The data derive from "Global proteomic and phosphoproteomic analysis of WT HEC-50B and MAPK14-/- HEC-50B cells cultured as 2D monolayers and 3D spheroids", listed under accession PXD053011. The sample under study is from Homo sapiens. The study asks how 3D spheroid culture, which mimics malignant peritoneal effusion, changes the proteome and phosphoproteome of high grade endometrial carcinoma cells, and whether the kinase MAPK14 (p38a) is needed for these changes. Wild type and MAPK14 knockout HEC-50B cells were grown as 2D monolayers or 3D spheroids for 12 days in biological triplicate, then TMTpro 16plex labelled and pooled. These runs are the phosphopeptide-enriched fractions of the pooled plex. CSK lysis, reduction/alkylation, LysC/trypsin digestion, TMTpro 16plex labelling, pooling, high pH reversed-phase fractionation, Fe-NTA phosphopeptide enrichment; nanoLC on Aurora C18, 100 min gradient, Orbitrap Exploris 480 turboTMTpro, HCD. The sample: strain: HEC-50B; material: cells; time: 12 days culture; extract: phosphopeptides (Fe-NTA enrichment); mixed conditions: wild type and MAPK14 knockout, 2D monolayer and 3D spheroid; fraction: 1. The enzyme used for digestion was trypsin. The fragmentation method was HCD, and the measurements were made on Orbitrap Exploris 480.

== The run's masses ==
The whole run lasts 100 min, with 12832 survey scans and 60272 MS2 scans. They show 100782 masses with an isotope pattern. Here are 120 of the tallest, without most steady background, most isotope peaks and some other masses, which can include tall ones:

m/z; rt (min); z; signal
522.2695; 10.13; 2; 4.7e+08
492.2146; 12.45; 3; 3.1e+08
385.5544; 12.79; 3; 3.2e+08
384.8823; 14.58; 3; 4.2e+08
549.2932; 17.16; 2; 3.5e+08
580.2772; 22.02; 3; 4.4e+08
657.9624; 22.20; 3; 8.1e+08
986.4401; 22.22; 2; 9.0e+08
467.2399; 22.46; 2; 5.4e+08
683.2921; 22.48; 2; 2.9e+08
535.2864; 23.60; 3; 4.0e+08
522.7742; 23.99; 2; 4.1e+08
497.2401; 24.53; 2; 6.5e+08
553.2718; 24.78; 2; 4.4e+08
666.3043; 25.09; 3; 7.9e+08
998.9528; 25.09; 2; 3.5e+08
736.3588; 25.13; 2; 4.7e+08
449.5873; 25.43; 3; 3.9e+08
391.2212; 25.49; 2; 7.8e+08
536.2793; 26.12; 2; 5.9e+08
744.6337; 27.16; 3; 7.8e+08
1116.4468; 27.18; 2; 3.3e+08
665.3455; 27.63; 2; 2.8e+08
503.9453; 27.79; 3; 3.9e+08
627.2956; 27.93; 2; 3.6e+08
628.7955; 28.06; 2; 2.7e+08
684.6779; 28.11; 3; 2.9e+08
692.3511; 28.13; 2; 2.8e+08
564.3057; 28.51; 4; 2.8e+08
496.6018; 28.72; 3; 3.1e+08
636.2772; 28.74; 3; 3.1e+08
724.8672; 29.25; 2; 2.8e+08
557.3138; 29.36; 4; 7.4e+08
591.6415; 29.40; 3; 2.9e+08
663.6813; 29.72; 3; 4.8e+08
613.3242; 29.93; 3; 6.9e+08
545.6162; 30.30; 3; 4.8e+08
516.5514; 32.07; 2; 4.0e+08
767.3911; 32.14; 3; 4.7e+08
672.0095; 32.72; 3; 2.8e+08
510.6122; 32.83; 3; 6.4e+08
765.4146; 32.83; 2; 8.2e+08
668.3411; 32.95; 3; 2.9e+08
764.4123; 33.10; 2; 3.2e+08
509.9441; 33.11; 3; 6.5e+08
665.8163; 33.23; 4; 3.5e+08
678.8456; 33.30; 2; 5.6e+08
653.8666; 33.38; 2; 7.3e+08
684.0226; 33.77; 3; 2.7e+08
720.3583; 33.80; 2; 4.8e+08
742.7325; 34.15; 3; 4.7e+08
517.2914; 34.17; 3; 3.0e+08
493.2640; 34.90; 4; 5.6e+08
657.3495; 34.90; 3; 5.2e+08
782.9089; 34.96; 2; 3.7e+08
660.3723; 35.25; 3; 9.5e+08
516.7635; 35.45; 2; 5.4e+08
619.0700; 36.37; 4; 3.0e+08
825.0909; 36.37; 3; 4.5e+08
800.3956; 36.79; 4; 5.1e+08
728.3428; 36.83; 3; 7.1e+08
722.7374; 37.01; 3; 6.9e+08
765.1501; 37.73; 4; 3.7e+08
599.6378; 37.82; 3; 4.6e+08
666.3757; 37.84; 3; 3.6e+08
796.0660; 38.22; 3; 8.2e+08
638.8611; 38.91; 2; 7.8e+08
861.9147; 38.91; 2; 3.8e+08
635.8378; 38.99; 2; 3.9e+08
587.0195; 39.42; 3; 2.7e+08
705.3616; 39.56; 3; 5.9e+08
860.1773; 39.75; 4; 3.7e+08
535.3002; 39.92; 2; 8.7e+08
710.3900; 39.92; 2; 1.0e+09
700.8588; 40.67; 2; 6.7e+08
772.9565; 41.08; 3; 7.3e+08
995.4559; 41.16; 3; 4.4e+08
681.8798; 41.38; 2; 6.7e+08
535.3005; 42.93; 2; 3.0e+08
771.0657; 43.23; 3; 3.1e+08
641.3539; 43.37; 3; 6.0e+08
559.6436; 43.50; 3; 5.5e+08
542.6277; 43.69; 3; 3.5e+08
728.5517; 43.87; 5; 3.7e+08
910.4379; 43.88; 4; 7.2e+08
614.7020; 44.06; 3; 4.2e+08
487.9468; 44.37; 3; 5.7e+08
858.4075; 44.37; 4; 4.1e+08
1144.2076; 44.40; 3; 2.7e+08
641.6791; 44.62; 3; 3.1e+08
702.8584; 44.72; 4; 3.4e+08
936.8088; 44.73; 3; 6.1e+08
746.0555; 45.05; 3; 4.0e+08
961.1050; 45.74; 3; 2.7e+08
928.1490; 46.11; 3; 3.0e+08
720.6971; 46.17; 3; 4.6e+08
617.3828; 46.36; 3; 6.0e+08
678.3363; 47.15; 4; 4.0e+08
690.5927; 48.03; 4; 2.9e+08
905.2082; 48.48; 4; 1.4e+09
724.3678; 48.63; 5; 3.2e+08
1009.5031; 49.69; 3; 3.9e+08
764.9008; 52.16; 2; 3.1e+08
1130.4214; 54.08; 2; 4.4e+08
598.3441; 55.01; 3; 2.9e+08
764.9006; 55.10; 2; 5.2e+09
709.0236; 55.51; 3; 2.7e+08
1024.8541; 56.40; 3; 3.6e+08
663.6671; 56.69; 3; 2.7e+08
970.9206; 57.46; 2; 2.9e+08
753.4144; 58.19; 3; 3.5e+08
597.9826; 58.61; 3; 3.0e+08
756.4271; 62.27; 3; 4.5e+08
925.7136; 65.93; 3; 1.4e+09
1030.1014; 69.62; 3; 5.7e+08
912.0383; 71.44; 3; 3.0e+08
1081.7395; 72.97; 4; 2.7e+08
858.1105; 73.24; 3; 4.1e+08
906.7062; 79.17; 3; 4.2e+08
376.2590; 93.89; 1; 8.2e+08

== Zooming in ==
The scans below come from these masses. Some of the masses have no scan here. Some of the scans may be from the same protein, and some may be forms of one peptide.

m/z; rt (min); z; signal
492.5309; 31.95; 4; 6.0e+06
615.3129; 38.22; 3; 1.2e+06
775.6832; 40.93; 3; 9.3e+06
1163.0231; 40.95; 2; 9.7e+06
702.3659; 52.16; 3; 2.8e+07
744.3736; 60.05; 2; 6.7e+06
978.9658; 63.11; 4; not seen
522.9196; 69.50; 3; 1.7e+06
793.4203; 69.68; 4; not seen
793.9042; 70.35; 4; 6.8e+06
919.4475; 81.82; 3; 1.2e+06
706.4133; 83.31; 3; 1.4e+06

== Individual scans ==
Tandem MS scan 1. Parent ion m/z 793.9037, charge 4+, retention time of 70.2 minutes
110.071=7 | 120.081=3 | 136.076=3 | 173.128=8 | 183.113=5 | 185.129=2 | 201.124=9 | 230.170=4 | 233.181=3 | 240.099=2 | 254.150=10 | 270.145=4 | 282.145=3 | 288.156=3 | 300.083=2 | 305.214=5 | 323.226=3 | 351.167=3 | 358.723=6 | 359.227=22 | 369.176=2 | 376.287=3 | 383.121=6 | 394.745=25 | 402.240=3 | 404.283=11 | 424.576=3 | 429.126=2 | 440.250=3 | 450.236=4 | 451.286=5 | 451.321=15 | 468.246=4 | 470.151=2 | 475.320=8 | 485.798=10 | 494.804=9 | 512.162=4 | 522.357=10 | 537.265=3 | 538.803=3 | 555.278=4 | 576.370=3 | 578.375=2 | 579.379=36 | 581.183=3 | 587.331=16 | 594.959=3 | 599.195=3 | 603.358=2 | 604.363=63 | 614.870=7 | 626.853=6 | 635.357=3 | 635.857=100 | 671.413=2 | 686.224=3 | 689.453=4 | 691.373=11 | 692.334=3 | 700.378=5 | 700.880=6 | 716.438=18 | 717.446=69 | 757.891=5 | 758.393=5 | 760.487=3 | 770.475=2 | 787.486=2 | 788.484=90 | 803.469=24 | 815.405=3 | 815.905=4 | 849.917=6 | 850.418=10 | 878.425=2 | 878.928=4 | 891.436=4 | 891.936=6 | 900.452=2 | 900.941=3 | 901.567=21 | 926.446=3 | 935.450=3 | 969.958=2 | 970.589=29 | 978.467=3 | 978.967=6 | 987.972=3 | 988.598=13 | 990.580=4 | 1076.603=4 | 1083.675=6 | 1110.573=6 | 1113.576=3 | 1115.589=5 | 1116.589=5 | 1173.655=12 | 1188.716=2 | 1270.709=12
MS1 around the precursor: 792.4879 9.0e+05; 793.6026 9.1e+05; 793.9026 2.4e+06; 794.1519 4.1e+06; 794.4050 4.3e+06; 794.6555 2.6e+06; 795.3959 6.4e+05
Shortlist:
- [+304.2071]-VAELALSLSSTS[+79.9663]DDEPPSSVSHGAK[+304.2071]: 75%
- [+304.2071]-VAELALSLSS[+79.9663]TSDDEPPSSVSHGAK[+304.2071]: 15%
- [+304.2071]-VAELALSLSST[+79.9663]SDDEPPSSVSHGAK[+304.2071]: 5%
The site of the modification is ambiguous.
Ion assignments under the best match: 451.321: y1 +K[+304.2071]; 522.357: y2 +A; 579.379: y3 +G; 716.438: y4 +H; 358.723: y4 2+; 803.469: y5 +S; 402.240: y5 2+; 1076.603: y8 +SSV; 538.803: y8 2+; 1173.655: y9 +P; 587.331: y9 2+; 1270.709: y10 +P; 635.857: y10 2+; 700.378: y11 2+ +E; 757.891: y12 2+ +D; 815.405: y13 2+ +D; 404.283: b1 +[+304.2071]-V; 475.320: b2 +A; 604.363: b3 +E; 717.446: b4 +L; 788.484: b5 +A; 901.567: b6 +L; 988.598: b7 +S; 1188.716: b9 +LS; 626.853: y10-H2O 2+; 691.373: y11-H2O 2+; 849.917: y14-H3PO4 2+; 770.475: b5-H2O; 970.589: b7-H2O; 1083.675: b8-H2O; 376.287: a1; 576.370: a3; 689.453: a4; 760.487: a5; 173.128: internal LS-CO; 183.113: internal LS-H2O; 185.129: internal LA; 201.124: internal LS; 270.145: internal SLS-H2O; 282.145: internal PPS; 288.156: internal SLS; 369.176: internal PPSS; 468.246: internal PPSSV; 555.278: internal PPSSVS; 110.071: immonium H; 305.214: tag ion; 700.880: y11 2+ 13C; 758.393: y12 2+ 13C; 815.905: y13 2+ 13C; 850.418: y14-H3PO4 2+ 13C

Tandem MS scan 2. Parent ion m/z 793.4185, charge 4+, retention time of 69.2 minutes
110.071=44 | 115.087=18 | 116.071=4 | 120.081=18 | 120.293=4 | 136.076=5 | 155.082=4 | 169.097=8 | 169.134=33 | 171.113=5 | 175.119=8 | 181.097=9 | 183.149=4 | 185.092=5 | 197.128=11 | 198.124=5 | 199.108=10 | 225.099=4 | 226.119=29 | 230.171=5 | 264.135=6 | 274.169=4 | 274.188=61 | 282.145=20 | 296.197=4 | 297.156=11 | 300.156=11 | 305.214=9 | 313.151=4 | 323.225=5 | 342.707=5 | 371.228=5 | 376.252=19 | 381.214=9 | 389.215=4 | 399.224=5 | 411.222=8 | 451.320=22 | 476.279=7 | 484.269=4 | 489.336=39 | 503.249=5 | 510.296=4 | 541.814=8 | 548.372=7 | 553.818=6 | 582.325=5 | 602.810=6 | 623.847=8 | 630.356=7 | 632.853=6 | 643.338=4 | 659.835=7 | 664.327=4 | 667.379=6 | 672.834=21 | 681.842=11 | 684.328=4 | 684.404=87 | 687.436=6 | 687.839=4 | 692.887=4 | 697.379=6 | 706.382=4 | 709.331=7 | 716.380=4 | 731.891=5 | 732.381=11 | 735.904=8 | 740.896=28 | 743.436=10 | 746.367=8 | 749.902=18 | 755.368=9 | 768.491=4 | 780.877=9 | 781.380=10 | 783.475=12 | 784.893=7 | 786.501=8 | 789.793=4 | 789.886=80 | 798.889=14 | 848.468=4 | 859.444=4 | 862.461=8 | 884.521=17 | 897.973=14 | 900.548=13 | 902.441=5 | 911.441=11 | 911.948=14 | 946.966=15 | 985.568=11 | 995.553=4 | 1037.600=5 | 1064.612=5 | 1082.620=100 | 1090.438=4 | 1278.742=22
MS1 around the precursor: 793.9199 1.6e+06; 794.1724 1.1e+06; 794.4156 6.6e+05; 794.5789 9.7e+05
Shortlist:
- [+304.2071]-AIPTVNHS[+79.9663]GTFSPQAPVPTTVPVVDVR: 99%
Ion assignments: 175.119: y1 +R; 274.188: y2 +V; 389.215: y3 +D; 684.404: y6 +PVV; 342.707: y6 2+; 783.475: y7 +V; 884.521: y8 +T; 985.568: y9 +T; 1082.620: y10 +P; 541.814: y10 2+; 1278.742: y12 +PV; 376.252: b1 +[+304.2071]-A; 489.336: b2 +I; 687.436: b4 +PT; 786.501: b5 +V; 900.548: b6 +N; 1037.600: b7 +H; 602.810: b8 2+ +S[+79.9663]; 681.842: b10 2+ +GT; 755.368: b11 2+ +F; 798.889: b12 2+ +S; 911.441: b14 2+ +PQ; 946.966: b15 2+ +A; 667.379: y6-NH3; 1064.612: y10-H2O; 768.491: b5-H2O; 553.818: b8-H3PO4 2+; 582.325: b9-H3PO4 2+; 632.853: b10-H3PO4 2+; 672.834: b10-H2O 2+; 706.382: b11-H3PO4 2+; 746.367: b11-H2O 2+; 749.902: b12-H3PO4 2+; 789.886: b12-H2O 2+; 862.461: b14-H3PO4 2+; 902.441: b14-H2O 2+; 897.973: b15-H3PO4 2+; 169.097: internal AP; 169.134: internal PV-CO; 171.113: internal PT-CO; 181.097: internal PT-H2O; 185.092: internal SP; 197.128: internal PV; 198.124: internal PQ-CO; 199.108: internal PT; 226.119: internal PQ; 282.145: internal PTT-H2O; 296.197: internal VPV; 297.156: internal PQA; 300.156: internal PTT; 313.151: internal SPQ; 399.224: internal VPTT; 411.222: internal PVVD; 510.296: internal PVVDV; 110.071: immonium H; 120.081: immonium F; 305.214: tag ion; 911.948: b14 2+ 13C

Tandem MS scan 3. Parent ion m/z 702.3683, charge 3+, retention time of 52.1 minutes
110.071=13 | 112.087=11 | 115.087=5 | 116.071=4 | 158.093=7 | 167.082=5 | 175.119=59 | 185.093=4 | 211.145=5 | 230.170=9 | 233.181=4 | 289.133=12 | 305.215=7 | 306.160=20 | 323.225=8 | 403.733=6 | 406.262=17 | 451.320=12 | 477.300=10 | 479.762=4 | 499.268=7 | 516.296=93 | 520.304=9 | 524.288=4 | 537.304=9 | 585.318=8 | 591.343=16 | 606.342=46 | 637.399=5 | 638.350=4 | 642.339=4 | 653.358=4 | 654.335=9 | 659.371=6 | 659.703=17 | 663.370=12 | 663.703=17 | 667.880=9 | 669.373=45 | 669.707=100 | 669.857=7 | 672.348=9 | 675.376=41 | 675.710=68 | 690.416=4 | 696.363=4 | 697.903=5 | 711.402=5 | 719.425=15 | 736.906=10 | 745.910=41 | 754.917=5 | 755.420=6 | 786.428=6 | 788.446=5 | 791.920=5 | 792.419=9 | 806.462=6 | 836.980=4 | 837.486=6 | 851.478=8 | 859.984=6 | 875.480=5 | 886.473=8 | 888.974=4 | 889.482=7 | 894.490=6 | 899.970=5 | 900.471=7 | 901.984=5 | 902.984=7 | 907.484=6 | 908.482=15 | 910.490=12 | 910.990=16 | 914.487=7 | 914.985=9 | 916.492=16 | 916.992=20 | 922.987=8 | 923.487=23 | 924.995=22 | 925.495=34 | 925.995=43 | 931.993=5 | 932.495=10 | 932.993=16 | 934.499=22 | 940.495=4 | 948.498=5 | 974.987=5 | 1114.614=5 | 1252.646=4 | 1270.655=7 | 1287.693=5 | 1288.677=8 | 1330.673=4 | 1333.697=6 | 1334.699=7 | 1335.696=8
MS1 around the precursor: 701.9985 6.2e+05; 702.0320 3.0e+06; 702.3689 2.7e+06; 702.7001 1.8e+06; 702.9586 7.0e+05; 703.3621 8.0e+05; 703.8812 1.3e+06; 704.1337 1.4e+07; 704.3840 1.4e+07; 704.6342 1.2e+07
Shortlist:
- [+304.2071]-TAEISSTALRSS[+79.9663]PIMR isolated at M+1: 98%
Ion assignments: 175.119: y1 +R; 306.160: y2 +M; 516.296: y4 +PI; 406.262: b1 +[+304.2071]-T; 477.300: b2 +A; 606.342: b3 +E; 719.425: b4 +I; 806.462: b5 +S; 667.880: b10 2+; 711.402: b11 2+ +S; 899.970: b14 2+ +S[+79.9663]PI; 158.093: y1-NH3; 289.133: y2-NH3; 499.268: y4-NH3; 585.318: y5-H3PO4; 672.348: y6-H3PO4; 1287.693: y12-H3PO4; 788.446: b5-H2O; 875.480: b6-H2O; 659.371: b10-NH3 2+; 745.910: b12-H3PO4 2+; 916.492: b15-H3PO4 2+; 669.373: prec-H3PO4 3+; 696.363: prec-NH3 3+; 112.087: immonium R-NH3; 305.215: tag ion; 669.707: prec-H3PO4 3+ 13C; 900.471: b14 2+ 13C; 916.992: b15-H3PO4 2+ 13C

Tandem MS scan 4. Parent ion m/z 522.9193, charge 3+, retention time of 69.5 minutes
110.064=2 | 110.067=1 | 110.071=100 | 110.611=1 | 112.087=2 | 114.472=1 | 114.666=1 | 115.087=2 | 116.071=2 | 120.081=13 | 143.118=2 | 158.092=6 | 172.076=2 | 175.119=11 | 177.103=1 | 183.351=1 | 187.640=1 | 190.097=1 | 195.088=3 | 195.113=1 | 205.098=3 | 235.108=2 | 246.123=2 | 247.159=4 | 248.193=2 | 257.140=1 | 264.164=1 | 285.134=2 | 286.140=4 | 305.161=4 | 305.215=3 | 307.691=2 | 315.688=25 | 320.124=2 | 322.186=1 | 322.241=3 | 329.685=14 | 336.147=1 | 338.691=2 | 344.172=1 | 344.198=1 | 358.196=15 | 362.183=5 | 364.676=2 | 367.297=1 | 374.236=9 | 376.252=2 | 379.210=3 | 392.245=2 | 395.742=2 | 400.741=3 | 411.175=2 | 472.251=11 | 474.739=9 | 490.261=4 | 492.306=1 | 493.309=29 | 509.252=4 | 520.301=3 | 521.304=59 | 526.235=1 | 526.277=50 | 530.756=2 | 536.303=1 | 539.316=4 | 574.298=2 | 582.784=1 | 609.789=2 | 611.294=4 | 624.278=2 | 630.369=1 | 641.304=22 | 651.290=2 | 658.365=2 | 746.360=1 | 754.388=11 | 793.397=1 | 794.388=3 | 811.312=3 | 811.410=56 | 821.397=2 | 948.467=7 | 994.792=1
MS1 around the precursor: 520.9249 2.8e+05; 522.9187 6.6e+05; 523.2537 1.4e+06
Shortlist:
- [+304.2071]-S[+79.9663]FHGLDFGFR: 99%
Ion assignments: 175.119: y1 +R; 322.186: y2 +F; 379.210: y3 +G; 526.277: y4 +F; 641.304: y5 +D; 754.388: y6 +L; 811.410: y7 +G; 948.467: y8 +H; 474.739: y8 2+; 158.092: y1-NH3; 305.161: y2-NH3; 362.183: y3-NH3; 509.252: y4-NH3; 624.278: y5-NH3; 793.397: y7-H2O; 794.388: y7-NH3; 521.304: b2-H3PO4; 658.365: b3-H3PO4; 329.685: b3-H3PO4 2+; 358.196: b4-H3PO4 2+; 472.251: b6-H3PO4 2+; 574.298: b8-H3PO4 2+; 490.261: prec-H3PO4 3+; 177.103: internal FG-CO; 195.088: internal HG; 205.098: internal FG; 257.140: internal FH-CO; 285.134: internal FH; 286.140: internal GLD; 320.124: internal DFG; 110.071: immonium H; 112.087: immonium R-NH3; 120.081: immonium F; 305.215: tag ion

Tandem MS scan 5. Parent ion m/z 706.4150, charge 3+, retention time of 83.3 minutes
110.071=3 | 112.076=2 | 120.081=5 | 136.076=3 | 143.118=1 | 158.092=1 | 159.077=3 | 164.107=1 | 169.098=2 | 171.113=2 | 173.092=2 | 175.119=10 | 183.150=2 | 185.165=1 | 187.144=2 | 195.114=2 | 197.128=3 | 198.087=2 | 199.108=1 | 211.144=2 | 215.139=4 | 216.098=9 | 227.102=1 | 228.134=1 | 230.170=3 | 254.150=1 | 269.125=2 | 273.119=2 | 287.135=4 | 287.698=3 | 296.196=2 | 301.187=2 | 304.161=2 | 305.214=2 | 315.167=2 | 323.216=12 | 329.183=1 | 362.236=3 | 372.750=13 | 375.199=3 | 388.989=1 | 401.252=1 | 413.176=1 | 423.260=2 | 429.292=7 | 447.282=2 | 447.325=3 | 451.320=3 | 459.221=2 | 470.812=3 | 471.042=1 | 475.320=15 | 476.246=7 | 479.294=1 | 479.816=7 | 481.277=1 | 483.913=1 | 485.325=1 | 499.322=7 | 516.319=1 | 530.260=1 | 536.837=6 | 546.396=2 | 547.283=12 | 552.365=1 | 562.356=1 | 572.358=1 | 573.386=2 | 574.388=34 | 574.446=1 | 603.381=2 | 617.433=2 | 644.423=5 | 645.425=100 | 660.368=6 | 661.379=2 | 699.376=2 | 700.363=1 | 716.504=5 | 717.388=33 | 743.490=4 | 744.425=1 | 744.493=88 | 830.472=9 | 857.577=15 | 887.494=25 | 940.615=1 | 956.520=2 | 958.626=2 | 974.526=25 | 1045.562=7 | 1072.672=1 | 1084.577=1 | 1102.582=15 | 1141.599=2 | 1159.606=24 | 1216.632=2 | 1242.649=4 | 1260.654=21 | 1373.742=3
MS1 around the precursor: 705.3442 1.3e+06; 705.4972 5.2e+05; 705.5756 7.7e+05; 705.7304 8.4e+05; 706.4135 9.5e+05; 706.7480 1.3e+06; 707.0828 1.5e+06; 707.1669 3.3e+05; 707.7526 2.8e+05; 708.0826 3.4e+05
Shortlist:
- [+304.2071]-GLVAVITGGASGLGLATAER: 99%
Ion assignments: 175.119: y1 +R; 304.161: y2 +E; 375.199: y3 +A; 476.246: y4 +T; 547.283: y5 +A; 660.368: y6 +L; 717.388: y7 +G; 830.472: y8 +L; 887.494: y9 +G; 974.526: y10 +S; 1045.562: y11 +A; 1102.582: y12 +G; 1159.606: y13 +G; 1260.654: y14 +T; 1373.742: y15 +I; 362.236: b1 +[+304.2071]-G; 475.320: b2 +L; 574.388: b3 +V; 645.425: b4 +A; 744.493: b5 +V; 857.577: b6 +I; 958.626: b7 +T; 1072.672: b9 +GG; 158.092: y1-NH3; 287.135: y2-NH3; 459.221: y4-NH3; 530.260: y5-NH3; 699.376: y7-H2O; 700.363: y7-NH3; 956.520: y10-H2O; 1084.577: y12-H2O; 1141.599: y13-H2O; 1242.649: y14-H2O; 940.615: b7-H2O; 447.325: a2; 546.396: a3; 617.433: a4; 143.118: internal VA-CO; 159.077: internal TG; 171.113: internal VA; 173.092: internal AT; 187.144: internal IT-CO; 197.128: internal IT-H2O; 198.087: internal TGG-H2O; 215.139: internal IT; 216.098: internal TGG; 228.134: internal GLG; 273.119: internal GGAS; 315.167: internal SGLG; 329.183: internal ITGG; 305.214: tag ion

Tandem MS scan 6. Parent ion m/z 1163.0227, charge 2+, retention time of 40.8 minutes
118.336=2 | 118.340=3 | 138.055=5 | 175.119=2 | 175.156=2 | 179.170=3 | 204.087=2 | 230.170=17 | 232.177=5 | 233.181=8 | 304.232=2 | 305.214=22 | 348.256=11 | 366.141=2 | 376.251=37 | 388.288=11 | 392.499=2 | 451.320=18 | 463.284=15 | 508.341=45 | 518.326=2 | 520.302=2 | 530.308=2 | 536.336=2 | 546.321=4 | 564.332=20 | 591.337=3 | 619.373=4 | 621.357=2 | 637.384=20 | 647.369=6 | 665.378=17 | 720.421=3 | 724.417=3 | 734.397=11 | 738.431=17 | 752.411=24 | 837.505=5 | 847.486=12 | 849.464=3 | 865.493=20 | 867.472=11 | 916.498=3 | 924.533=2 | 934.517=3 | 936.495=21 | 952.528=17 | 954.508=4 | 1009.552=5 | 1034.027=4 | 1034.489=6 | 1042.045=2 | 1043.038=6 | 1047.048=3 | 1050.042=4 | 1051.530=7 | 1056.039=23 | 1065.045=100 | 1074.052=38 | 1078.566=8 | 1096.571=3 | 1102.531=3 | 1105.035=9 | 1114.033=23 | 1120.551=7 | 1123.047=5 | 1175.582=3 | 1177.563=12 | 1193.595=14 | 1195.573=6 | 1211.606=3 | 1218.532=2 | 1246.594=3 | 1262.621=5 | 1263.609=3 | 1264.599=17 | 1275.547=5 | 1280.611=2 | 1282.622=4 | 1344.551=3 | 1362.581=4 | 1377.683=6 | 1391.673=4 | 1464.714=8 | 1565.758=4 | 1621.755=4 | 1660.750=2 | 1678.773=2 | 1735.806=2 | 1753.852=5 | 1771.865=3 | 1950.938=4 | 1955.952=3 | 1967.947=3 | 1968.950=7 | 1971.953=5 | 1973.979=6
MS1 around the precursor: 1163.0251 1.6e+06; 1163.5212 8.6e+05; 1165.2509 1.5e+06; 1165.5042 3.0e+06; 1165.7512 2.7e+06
Shortlist:
- [+304.2071]-ASTTSLSGS[+79.9663]DS[+79.9663]ETEGK[+304.2071]: 98%
Ion assignments: 451.320: y1 +K[+304.2071]; 508.341: y2 +G; 637.384: y3 +E; 738.431: y4 +T; 867.472: y5 +E; 376.251: b1 +[+304.2071]-A; 463.284: b2 +S; 564.332: b3 +T; 665.378: b4 +T; 752.411: b5 +S; 865.493: b6 +L; 952.528: b7 +S; 1009.552: b8 +G; 619.373: y3-H2O; 720.421: y4-H2O; 849.464: y5-H2O; 936.495: y6-H3PO4; 1051.530: y7-H3PO4; 1218.532: y8-H3PO4; 1275.547: y9-H3PO4; 1362.581: y10-H3PO4; 546.321: b3-H2O; 647.369: b4-H2O; 734.397: b5-H2O; 847.486: b6-H2O; 934.517: b7-H2O; 1078.566: b9-H3PO4; 1193.595: b10-H3PO4; 348.256: a1; 536.336: a3; 724.417: a5; 837.505: a6; 924.533: a7; 1114.033: prec-H3PO4 2+; 305.214: tag ion

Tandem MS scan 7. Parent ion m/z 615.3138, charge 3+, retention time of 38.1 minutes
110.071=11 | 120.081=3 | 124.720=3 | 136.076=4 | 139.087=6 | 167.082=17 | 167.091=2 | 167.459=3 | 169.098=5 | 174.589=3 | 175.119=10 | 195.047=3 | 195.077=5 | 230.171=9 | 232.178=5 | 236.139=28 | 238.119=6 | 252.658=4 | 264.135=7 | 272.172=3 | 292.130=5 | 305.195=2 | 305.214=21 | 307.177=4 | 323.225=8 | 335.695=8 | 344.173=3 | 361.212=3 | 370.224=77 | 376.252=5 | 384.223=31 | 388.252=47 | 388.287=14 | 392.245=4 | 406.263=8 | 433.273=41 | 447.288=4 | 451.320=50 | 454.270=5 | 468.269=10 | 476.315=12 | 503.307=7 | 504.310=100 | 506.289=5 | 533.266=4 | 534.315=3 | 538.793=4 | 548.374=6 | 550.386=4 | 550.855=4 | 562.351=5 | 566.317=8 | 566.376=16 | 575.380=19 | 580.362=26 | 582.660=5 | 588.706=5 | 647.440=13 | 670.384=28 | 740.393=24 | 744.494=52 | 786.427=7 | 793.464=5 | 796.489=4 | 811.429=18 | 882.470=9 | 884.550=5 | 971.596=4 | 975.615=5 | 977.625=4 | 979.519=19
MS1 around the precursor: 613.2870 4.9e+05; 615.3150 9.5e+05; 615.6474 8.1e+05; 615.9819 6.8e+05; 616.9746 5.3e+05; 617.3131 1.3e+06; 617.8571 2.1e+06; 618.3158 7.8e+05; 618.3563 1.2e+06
Shortlist:
- [+304.2071]-QAPS[+79.9663]PPAAC[+57.0215]EK[+304.2071]: 99%
Ion assignments: 451.320: y1 +K[+304.2071]; 580.362: y2 +E; 740.393: y3 +C[+57.0215]; 811.429: y4 +A; 882.470: y5 +A; 979.519: y6 +P; 538.793: y7 2+ +P; 433.273: b1 +[+304.2071]-Q; 504.310: b2 +A; 562.351: y2-H2O; 670.384: b4-H3PO4; 476.315: a2; 582.660: prec-H3PO4 3+; 305.214: tag ion

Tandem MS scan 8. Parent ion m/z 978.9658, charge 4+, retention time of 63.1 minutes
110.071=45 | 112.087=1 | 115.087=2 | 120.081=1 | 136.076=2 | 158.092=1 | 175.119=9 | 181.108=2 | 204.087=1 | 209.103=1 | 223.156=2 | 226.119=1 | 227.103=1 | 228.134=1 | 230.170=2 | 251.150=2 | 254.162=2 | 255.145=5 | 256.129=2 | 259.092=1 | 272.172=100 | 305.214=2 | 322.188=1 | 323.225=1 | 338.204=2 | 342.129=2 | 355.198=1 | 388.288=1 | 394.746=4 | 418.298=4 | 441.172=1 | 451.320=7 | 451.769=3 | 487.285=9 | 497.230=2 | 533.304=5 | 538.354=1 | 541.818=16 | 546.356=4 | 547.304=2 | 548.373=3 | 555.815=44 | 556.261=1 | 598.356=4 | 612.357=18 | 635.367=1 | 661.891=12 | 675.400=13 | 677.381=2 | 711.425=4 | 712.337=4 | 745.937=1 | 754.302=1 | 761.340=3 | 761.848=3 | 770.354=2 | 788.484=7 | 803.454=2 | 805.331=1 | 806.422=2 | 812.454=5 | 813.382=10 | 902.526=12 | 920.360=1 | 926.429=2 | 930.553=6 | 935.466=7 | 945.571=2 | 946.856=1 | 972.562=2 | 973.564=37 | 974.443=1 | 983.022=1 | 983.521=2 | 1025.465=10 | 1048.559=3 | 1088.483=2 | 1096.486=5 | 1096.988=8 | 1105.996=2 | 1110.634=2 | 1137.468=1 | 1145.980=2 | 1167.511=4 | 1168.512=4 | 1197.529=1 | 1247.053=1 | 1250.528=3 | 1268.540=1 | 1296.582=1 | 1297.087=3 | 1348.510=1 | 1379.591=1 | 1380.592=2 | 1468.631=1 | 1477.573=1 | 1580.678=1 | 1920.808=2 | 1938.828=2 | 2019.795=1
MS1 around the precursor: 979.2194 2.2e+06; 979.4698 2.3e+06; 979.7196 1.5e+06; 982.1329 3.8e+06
Shortlist:
- [+304.2071]-LQELNAHIVVSDPEDITDC[+57.0215]PRT[+79.9663]PDTPNNDPR: 65%
- [+304.2071]-LQELNAHIVVSDPEDIT[+79.9663]DC[+57.0215]PRTPDTPNNDPR: 30%
The site of the modification is ambiguous.
Ion assignments under the best match: 175.119: y1 +R; 272.172: y2 +P; 712.337: y6; 813.382: y7 +T; 1025.465: y9 +PD; 418.298: b1 +[+304.2071]-L; 546.356: b2 +Q; 675.400: b3 +E; 788.484: b4 +L; 902.526: b5 +N; 973.564: b6 +A; 555.815: b7 2+ +H; 612.357: b8 2+ +I; 661.891: b9 2+ +V; 711.425: b10 2+ +V; 812.454: b12 2+ +SD; 983.022: b15 2+ +PED; 158.092: y1-NH3; 254.162: y2-H2O; 255.145: y2-NH3; 761.340: y13-H3PO4 2+; 1096.486: y19-H3PO4 2+; 1247.053: y22-H3PO4 2+; 1296.582: y23-H3PO4 2+; 547.304: b7-NH3 2+; 745.937: b11-H2O 2+; 803.454: b12-H2O 2+; 945.571: a6; 181.108: internal AH-CO; 209.103: internal AH; 223.156: internal HI-CO; 227.103: internal PE; 228.134: internal LN; 251.150: internal HI; 322.188: internal AHI; 342.129: internal DPE; 441.172: internal PNND; 556.261: internal PEDIT; 110.071: immonium H; 112.087: immonium R-NH3; 305.214: tag ion; 761.848: y13-H3PO4 2+ 13C; 983.521: b15 2+ 13C; 1096.988: y19-H3PO4 2+ 13C; 1297.087: y23-H3PO4 2+ 13C

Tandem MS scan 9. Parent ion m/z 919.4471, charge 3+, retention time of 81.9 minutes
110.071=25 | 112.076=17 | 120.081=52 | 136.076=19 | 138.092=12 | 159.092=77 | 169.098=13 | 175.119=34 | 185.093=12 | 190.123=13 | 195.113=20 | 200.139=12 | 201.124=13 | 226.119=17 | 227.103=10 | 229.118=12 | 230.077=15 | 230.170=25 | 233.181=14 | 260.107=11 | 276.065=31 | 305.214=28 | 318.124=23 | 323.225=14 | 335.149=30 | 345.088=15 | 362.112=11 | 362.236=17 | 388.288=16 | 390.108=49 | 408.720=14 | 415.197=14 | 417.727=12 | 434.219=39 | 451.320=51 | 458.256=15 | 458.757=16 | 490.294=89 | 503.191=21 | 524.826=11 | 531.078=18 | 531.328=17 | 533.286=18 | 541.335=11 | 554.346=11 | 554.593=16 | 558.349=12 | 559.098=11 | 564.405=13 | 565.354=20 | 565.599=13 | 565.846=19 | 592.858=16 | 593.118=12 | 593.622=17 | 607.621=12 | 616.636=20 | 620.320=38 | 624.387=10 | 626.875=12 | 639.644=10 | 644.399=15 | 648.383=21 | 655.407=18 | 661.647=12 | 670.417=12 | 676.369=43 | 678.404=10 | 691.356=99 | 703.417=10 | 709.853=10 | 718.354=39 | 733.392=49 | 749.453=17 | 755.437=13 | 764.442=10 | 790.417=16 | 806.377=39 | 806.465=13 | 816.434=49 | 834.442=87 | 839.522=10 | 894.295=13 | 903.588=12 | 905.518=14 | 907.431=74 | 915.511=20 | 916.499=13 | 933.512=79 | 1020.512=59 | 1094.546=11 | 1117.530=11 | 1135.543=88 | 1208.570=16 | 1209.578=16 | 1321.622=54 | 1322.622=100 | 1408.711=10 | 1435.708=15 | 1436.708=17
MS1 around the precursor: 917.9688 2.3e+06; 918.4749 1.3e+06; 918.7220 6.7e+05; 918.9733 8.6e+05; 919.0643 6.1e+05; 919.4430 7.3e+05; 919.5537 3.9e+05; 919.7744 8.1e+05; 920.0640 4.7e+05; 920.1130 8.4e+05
Shortlist:
- [+304.2071]-GQWGTVC[+57.0215]DNLWDLTDASVVC[+57.0215]R: 90%
Ion assignments: 175.119: y1 +R; 335.149: y2 +C[+57.0215]; 434.219: y3 +V; 533.286: y4 +V; 620.320: y5 +S; 691.356: y6 +A; 806.377: y7 +D; 907.431: y8 +T; 1020.512: y9 +L; 1135.543: y10 +D; 1321.622: y11 +W; 362.236: b1 +[+304.2071]-G; 490.294: b2 +Q; 676.369: b3 +W; 733.392: b4 +G; 834.442: b5 +T; 933.512: b6 +V; 1208.570: b8 +C[+57.0215]D; 1322.622: b9 +N; 1435.708: b10 +L; 318.124: y2-NH3; 1117.530: y10-H2O; 816.434: b5-H2O; 648.383: a3; 905.518: a6; 201.124: internal TV; 229.118: internal DL; 230.077: internal DN; 260.107: internal VC[+57.0215]; 276.065: internal C[+57.0215]D; 390.108: internal C[+57.0215]DN; 415.197: internal LWD; 503.191: internal C[+57.0215]DNL; 159.092: immonium W; 305.214: tag ion; 1209.578: b8 13C; 1436.708: b10 13C

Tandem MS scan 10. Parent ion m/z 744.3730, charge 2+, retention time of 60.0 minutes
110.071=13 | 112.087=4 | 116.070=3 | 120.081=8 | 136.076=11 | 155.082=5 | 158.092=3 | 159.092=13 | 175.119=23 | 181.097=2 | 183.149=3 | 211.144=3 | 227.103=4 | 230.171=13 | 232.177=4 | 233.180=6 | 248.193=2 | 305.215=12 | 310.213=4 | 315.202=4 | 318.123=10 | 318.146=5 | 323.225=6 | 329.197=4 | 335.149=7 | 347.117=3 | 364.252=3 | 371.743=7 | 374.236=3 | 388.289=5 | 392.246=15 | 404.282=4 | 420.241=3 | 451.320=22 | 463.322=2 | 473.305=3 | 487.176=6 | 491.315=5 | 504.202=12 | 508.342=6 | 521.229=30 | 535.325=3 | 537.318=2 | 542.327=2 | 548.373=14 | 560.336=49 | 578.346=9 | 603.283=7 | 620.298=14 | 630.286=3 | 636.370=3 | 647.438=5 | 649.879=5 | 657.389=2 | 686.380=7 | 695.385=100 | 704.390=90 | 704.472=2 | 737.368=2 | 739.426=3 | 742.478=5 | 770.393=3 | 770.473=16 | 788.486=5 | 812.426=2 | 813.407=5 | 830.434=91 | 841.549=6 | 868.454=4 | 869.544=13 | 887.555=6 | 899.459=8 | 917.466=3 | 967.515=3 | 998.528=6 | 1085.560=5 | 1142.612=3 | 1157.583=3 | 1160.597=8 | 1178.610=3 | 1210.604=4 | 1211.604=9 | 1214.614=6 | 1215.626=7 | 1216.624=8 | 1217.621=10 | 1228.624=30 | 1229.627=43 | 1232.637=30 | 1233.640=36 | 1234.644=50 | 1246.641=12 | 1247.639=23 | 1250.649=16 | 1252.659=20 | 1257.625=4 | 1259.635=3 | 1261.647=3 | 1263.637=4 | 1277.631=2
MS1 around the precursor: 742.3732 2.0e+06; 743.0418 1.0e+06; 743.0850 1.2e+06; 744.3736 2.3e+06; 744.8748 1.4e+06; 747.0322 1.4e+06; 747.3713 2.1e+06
Shortlist:
- [+304.2071]-SVS[+79.9663]PLVWC[+57.0215]R: 99%
Ion assignments: 175.119: y1 +R; 335.149: y2 +C[+57.0215]; 521.229: y3 +W; 620.298: y4 +V; 830.434: y6 +PL; 392.246: b1 +[+304.2071]-S; 491.315: b2 +V; 868.454: b5 +S[+79.9663]PL; 967.515: b6 +V; 158.092: y1-NH3; 318.123: y2-NH3; 504.202: y3-NH3; 813.407: y6-NH3; 899.459: y7-H3PO4; 998.528: y8-H3PO4; 473.305: b2-H2O; 560.336: b3-H3PO4; 657.389: b4-H3PO4; 770.473: b5-H3PO4; 869.544: b6-H3PO4; 364.252: a1; 463.322: a2; 695.385: prec-H3PO4 2+; 310.213: internal PLV; 112.087: immonium R-NH3; 159.092: immonium W; 305.215: tag ion

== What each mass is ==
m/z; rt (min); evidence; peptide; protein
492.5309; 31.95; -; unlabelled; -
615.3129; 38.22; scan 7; [+304.2071]-QAPS[+79.9663]PPAAC[+57.0215]EK[+304.2071]; CEP164
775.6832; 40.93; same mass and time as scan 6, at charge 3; [+304.2071]-ASTTSLSGS[+79.9663]DS[+79.9663]ETEGK[+304.2071]; CMTR1
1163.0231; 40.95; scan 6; [+304.2071]-ASTTSLSGS[+79.9663]DS[+79.9663]ETEGK[+304.2071]; CMTR1
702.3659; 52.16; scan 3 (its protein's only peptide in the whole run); [+304.2071]-TAEISSTALRSS[+79.9663]PIMR isolated at M+1; PPIP5K2 (rests on one peptide)
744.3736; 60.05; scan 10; [+304.2071]-SVS[+79.9663]PLVWC[+57.0215]R; SLAIN2
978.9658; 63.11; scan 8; [+304.2071]-LQELNAHIVVSDPEDITDC[+57.0215]PRT[+79.9663]PDTPNNDPR (site uncertain); PKN2
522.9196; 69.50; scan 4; [+304.2071]-S[+79.9663]FHGLDFGFR; CEP164
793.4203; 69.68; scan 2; [+304.2071]-AIPTVNHS[+79.9663]GTFSPQAPVPTTVPVVDVR; PKN2
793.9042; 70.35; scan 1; [+304.2071]-VAELALSLSSTS[+79.9663]DDEPPSSVSHGAK[+304.2071] (site uncertain); CMTR1
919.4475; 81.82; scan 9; [+304.2071]-GQWGTVC[+57.0215]DNLWDLTDASVVC[+57.0215]R; LGALS3BP
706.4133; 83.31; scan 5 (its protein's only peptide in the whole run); [+304.2071]-GLVAVITGGASGLGLATAER; HSD17B10 (rests on one peptide)

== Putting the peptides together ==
- Scans 1 and 6: 2 peptides of Cap-specific mRNA (nucleoside-2'-O-)-methyltransferase 1 (CMTR1, Q8N1G2). These scans cover residues 20-60 of its 835 residues.
- Scans 2 and 8: 2 peptides of Serine/threonine-protein kinase N2 (PKN2, Q16513). These scans cover residues 100-130 and 524-550 of its 984 residues.
- Scans 4 and 7: 2 peptides of Centrosomal protein of 164 kDa (CEP164, Q9UPV0). These scans cover residues 407-416 and 528-538 of its 1460 residues.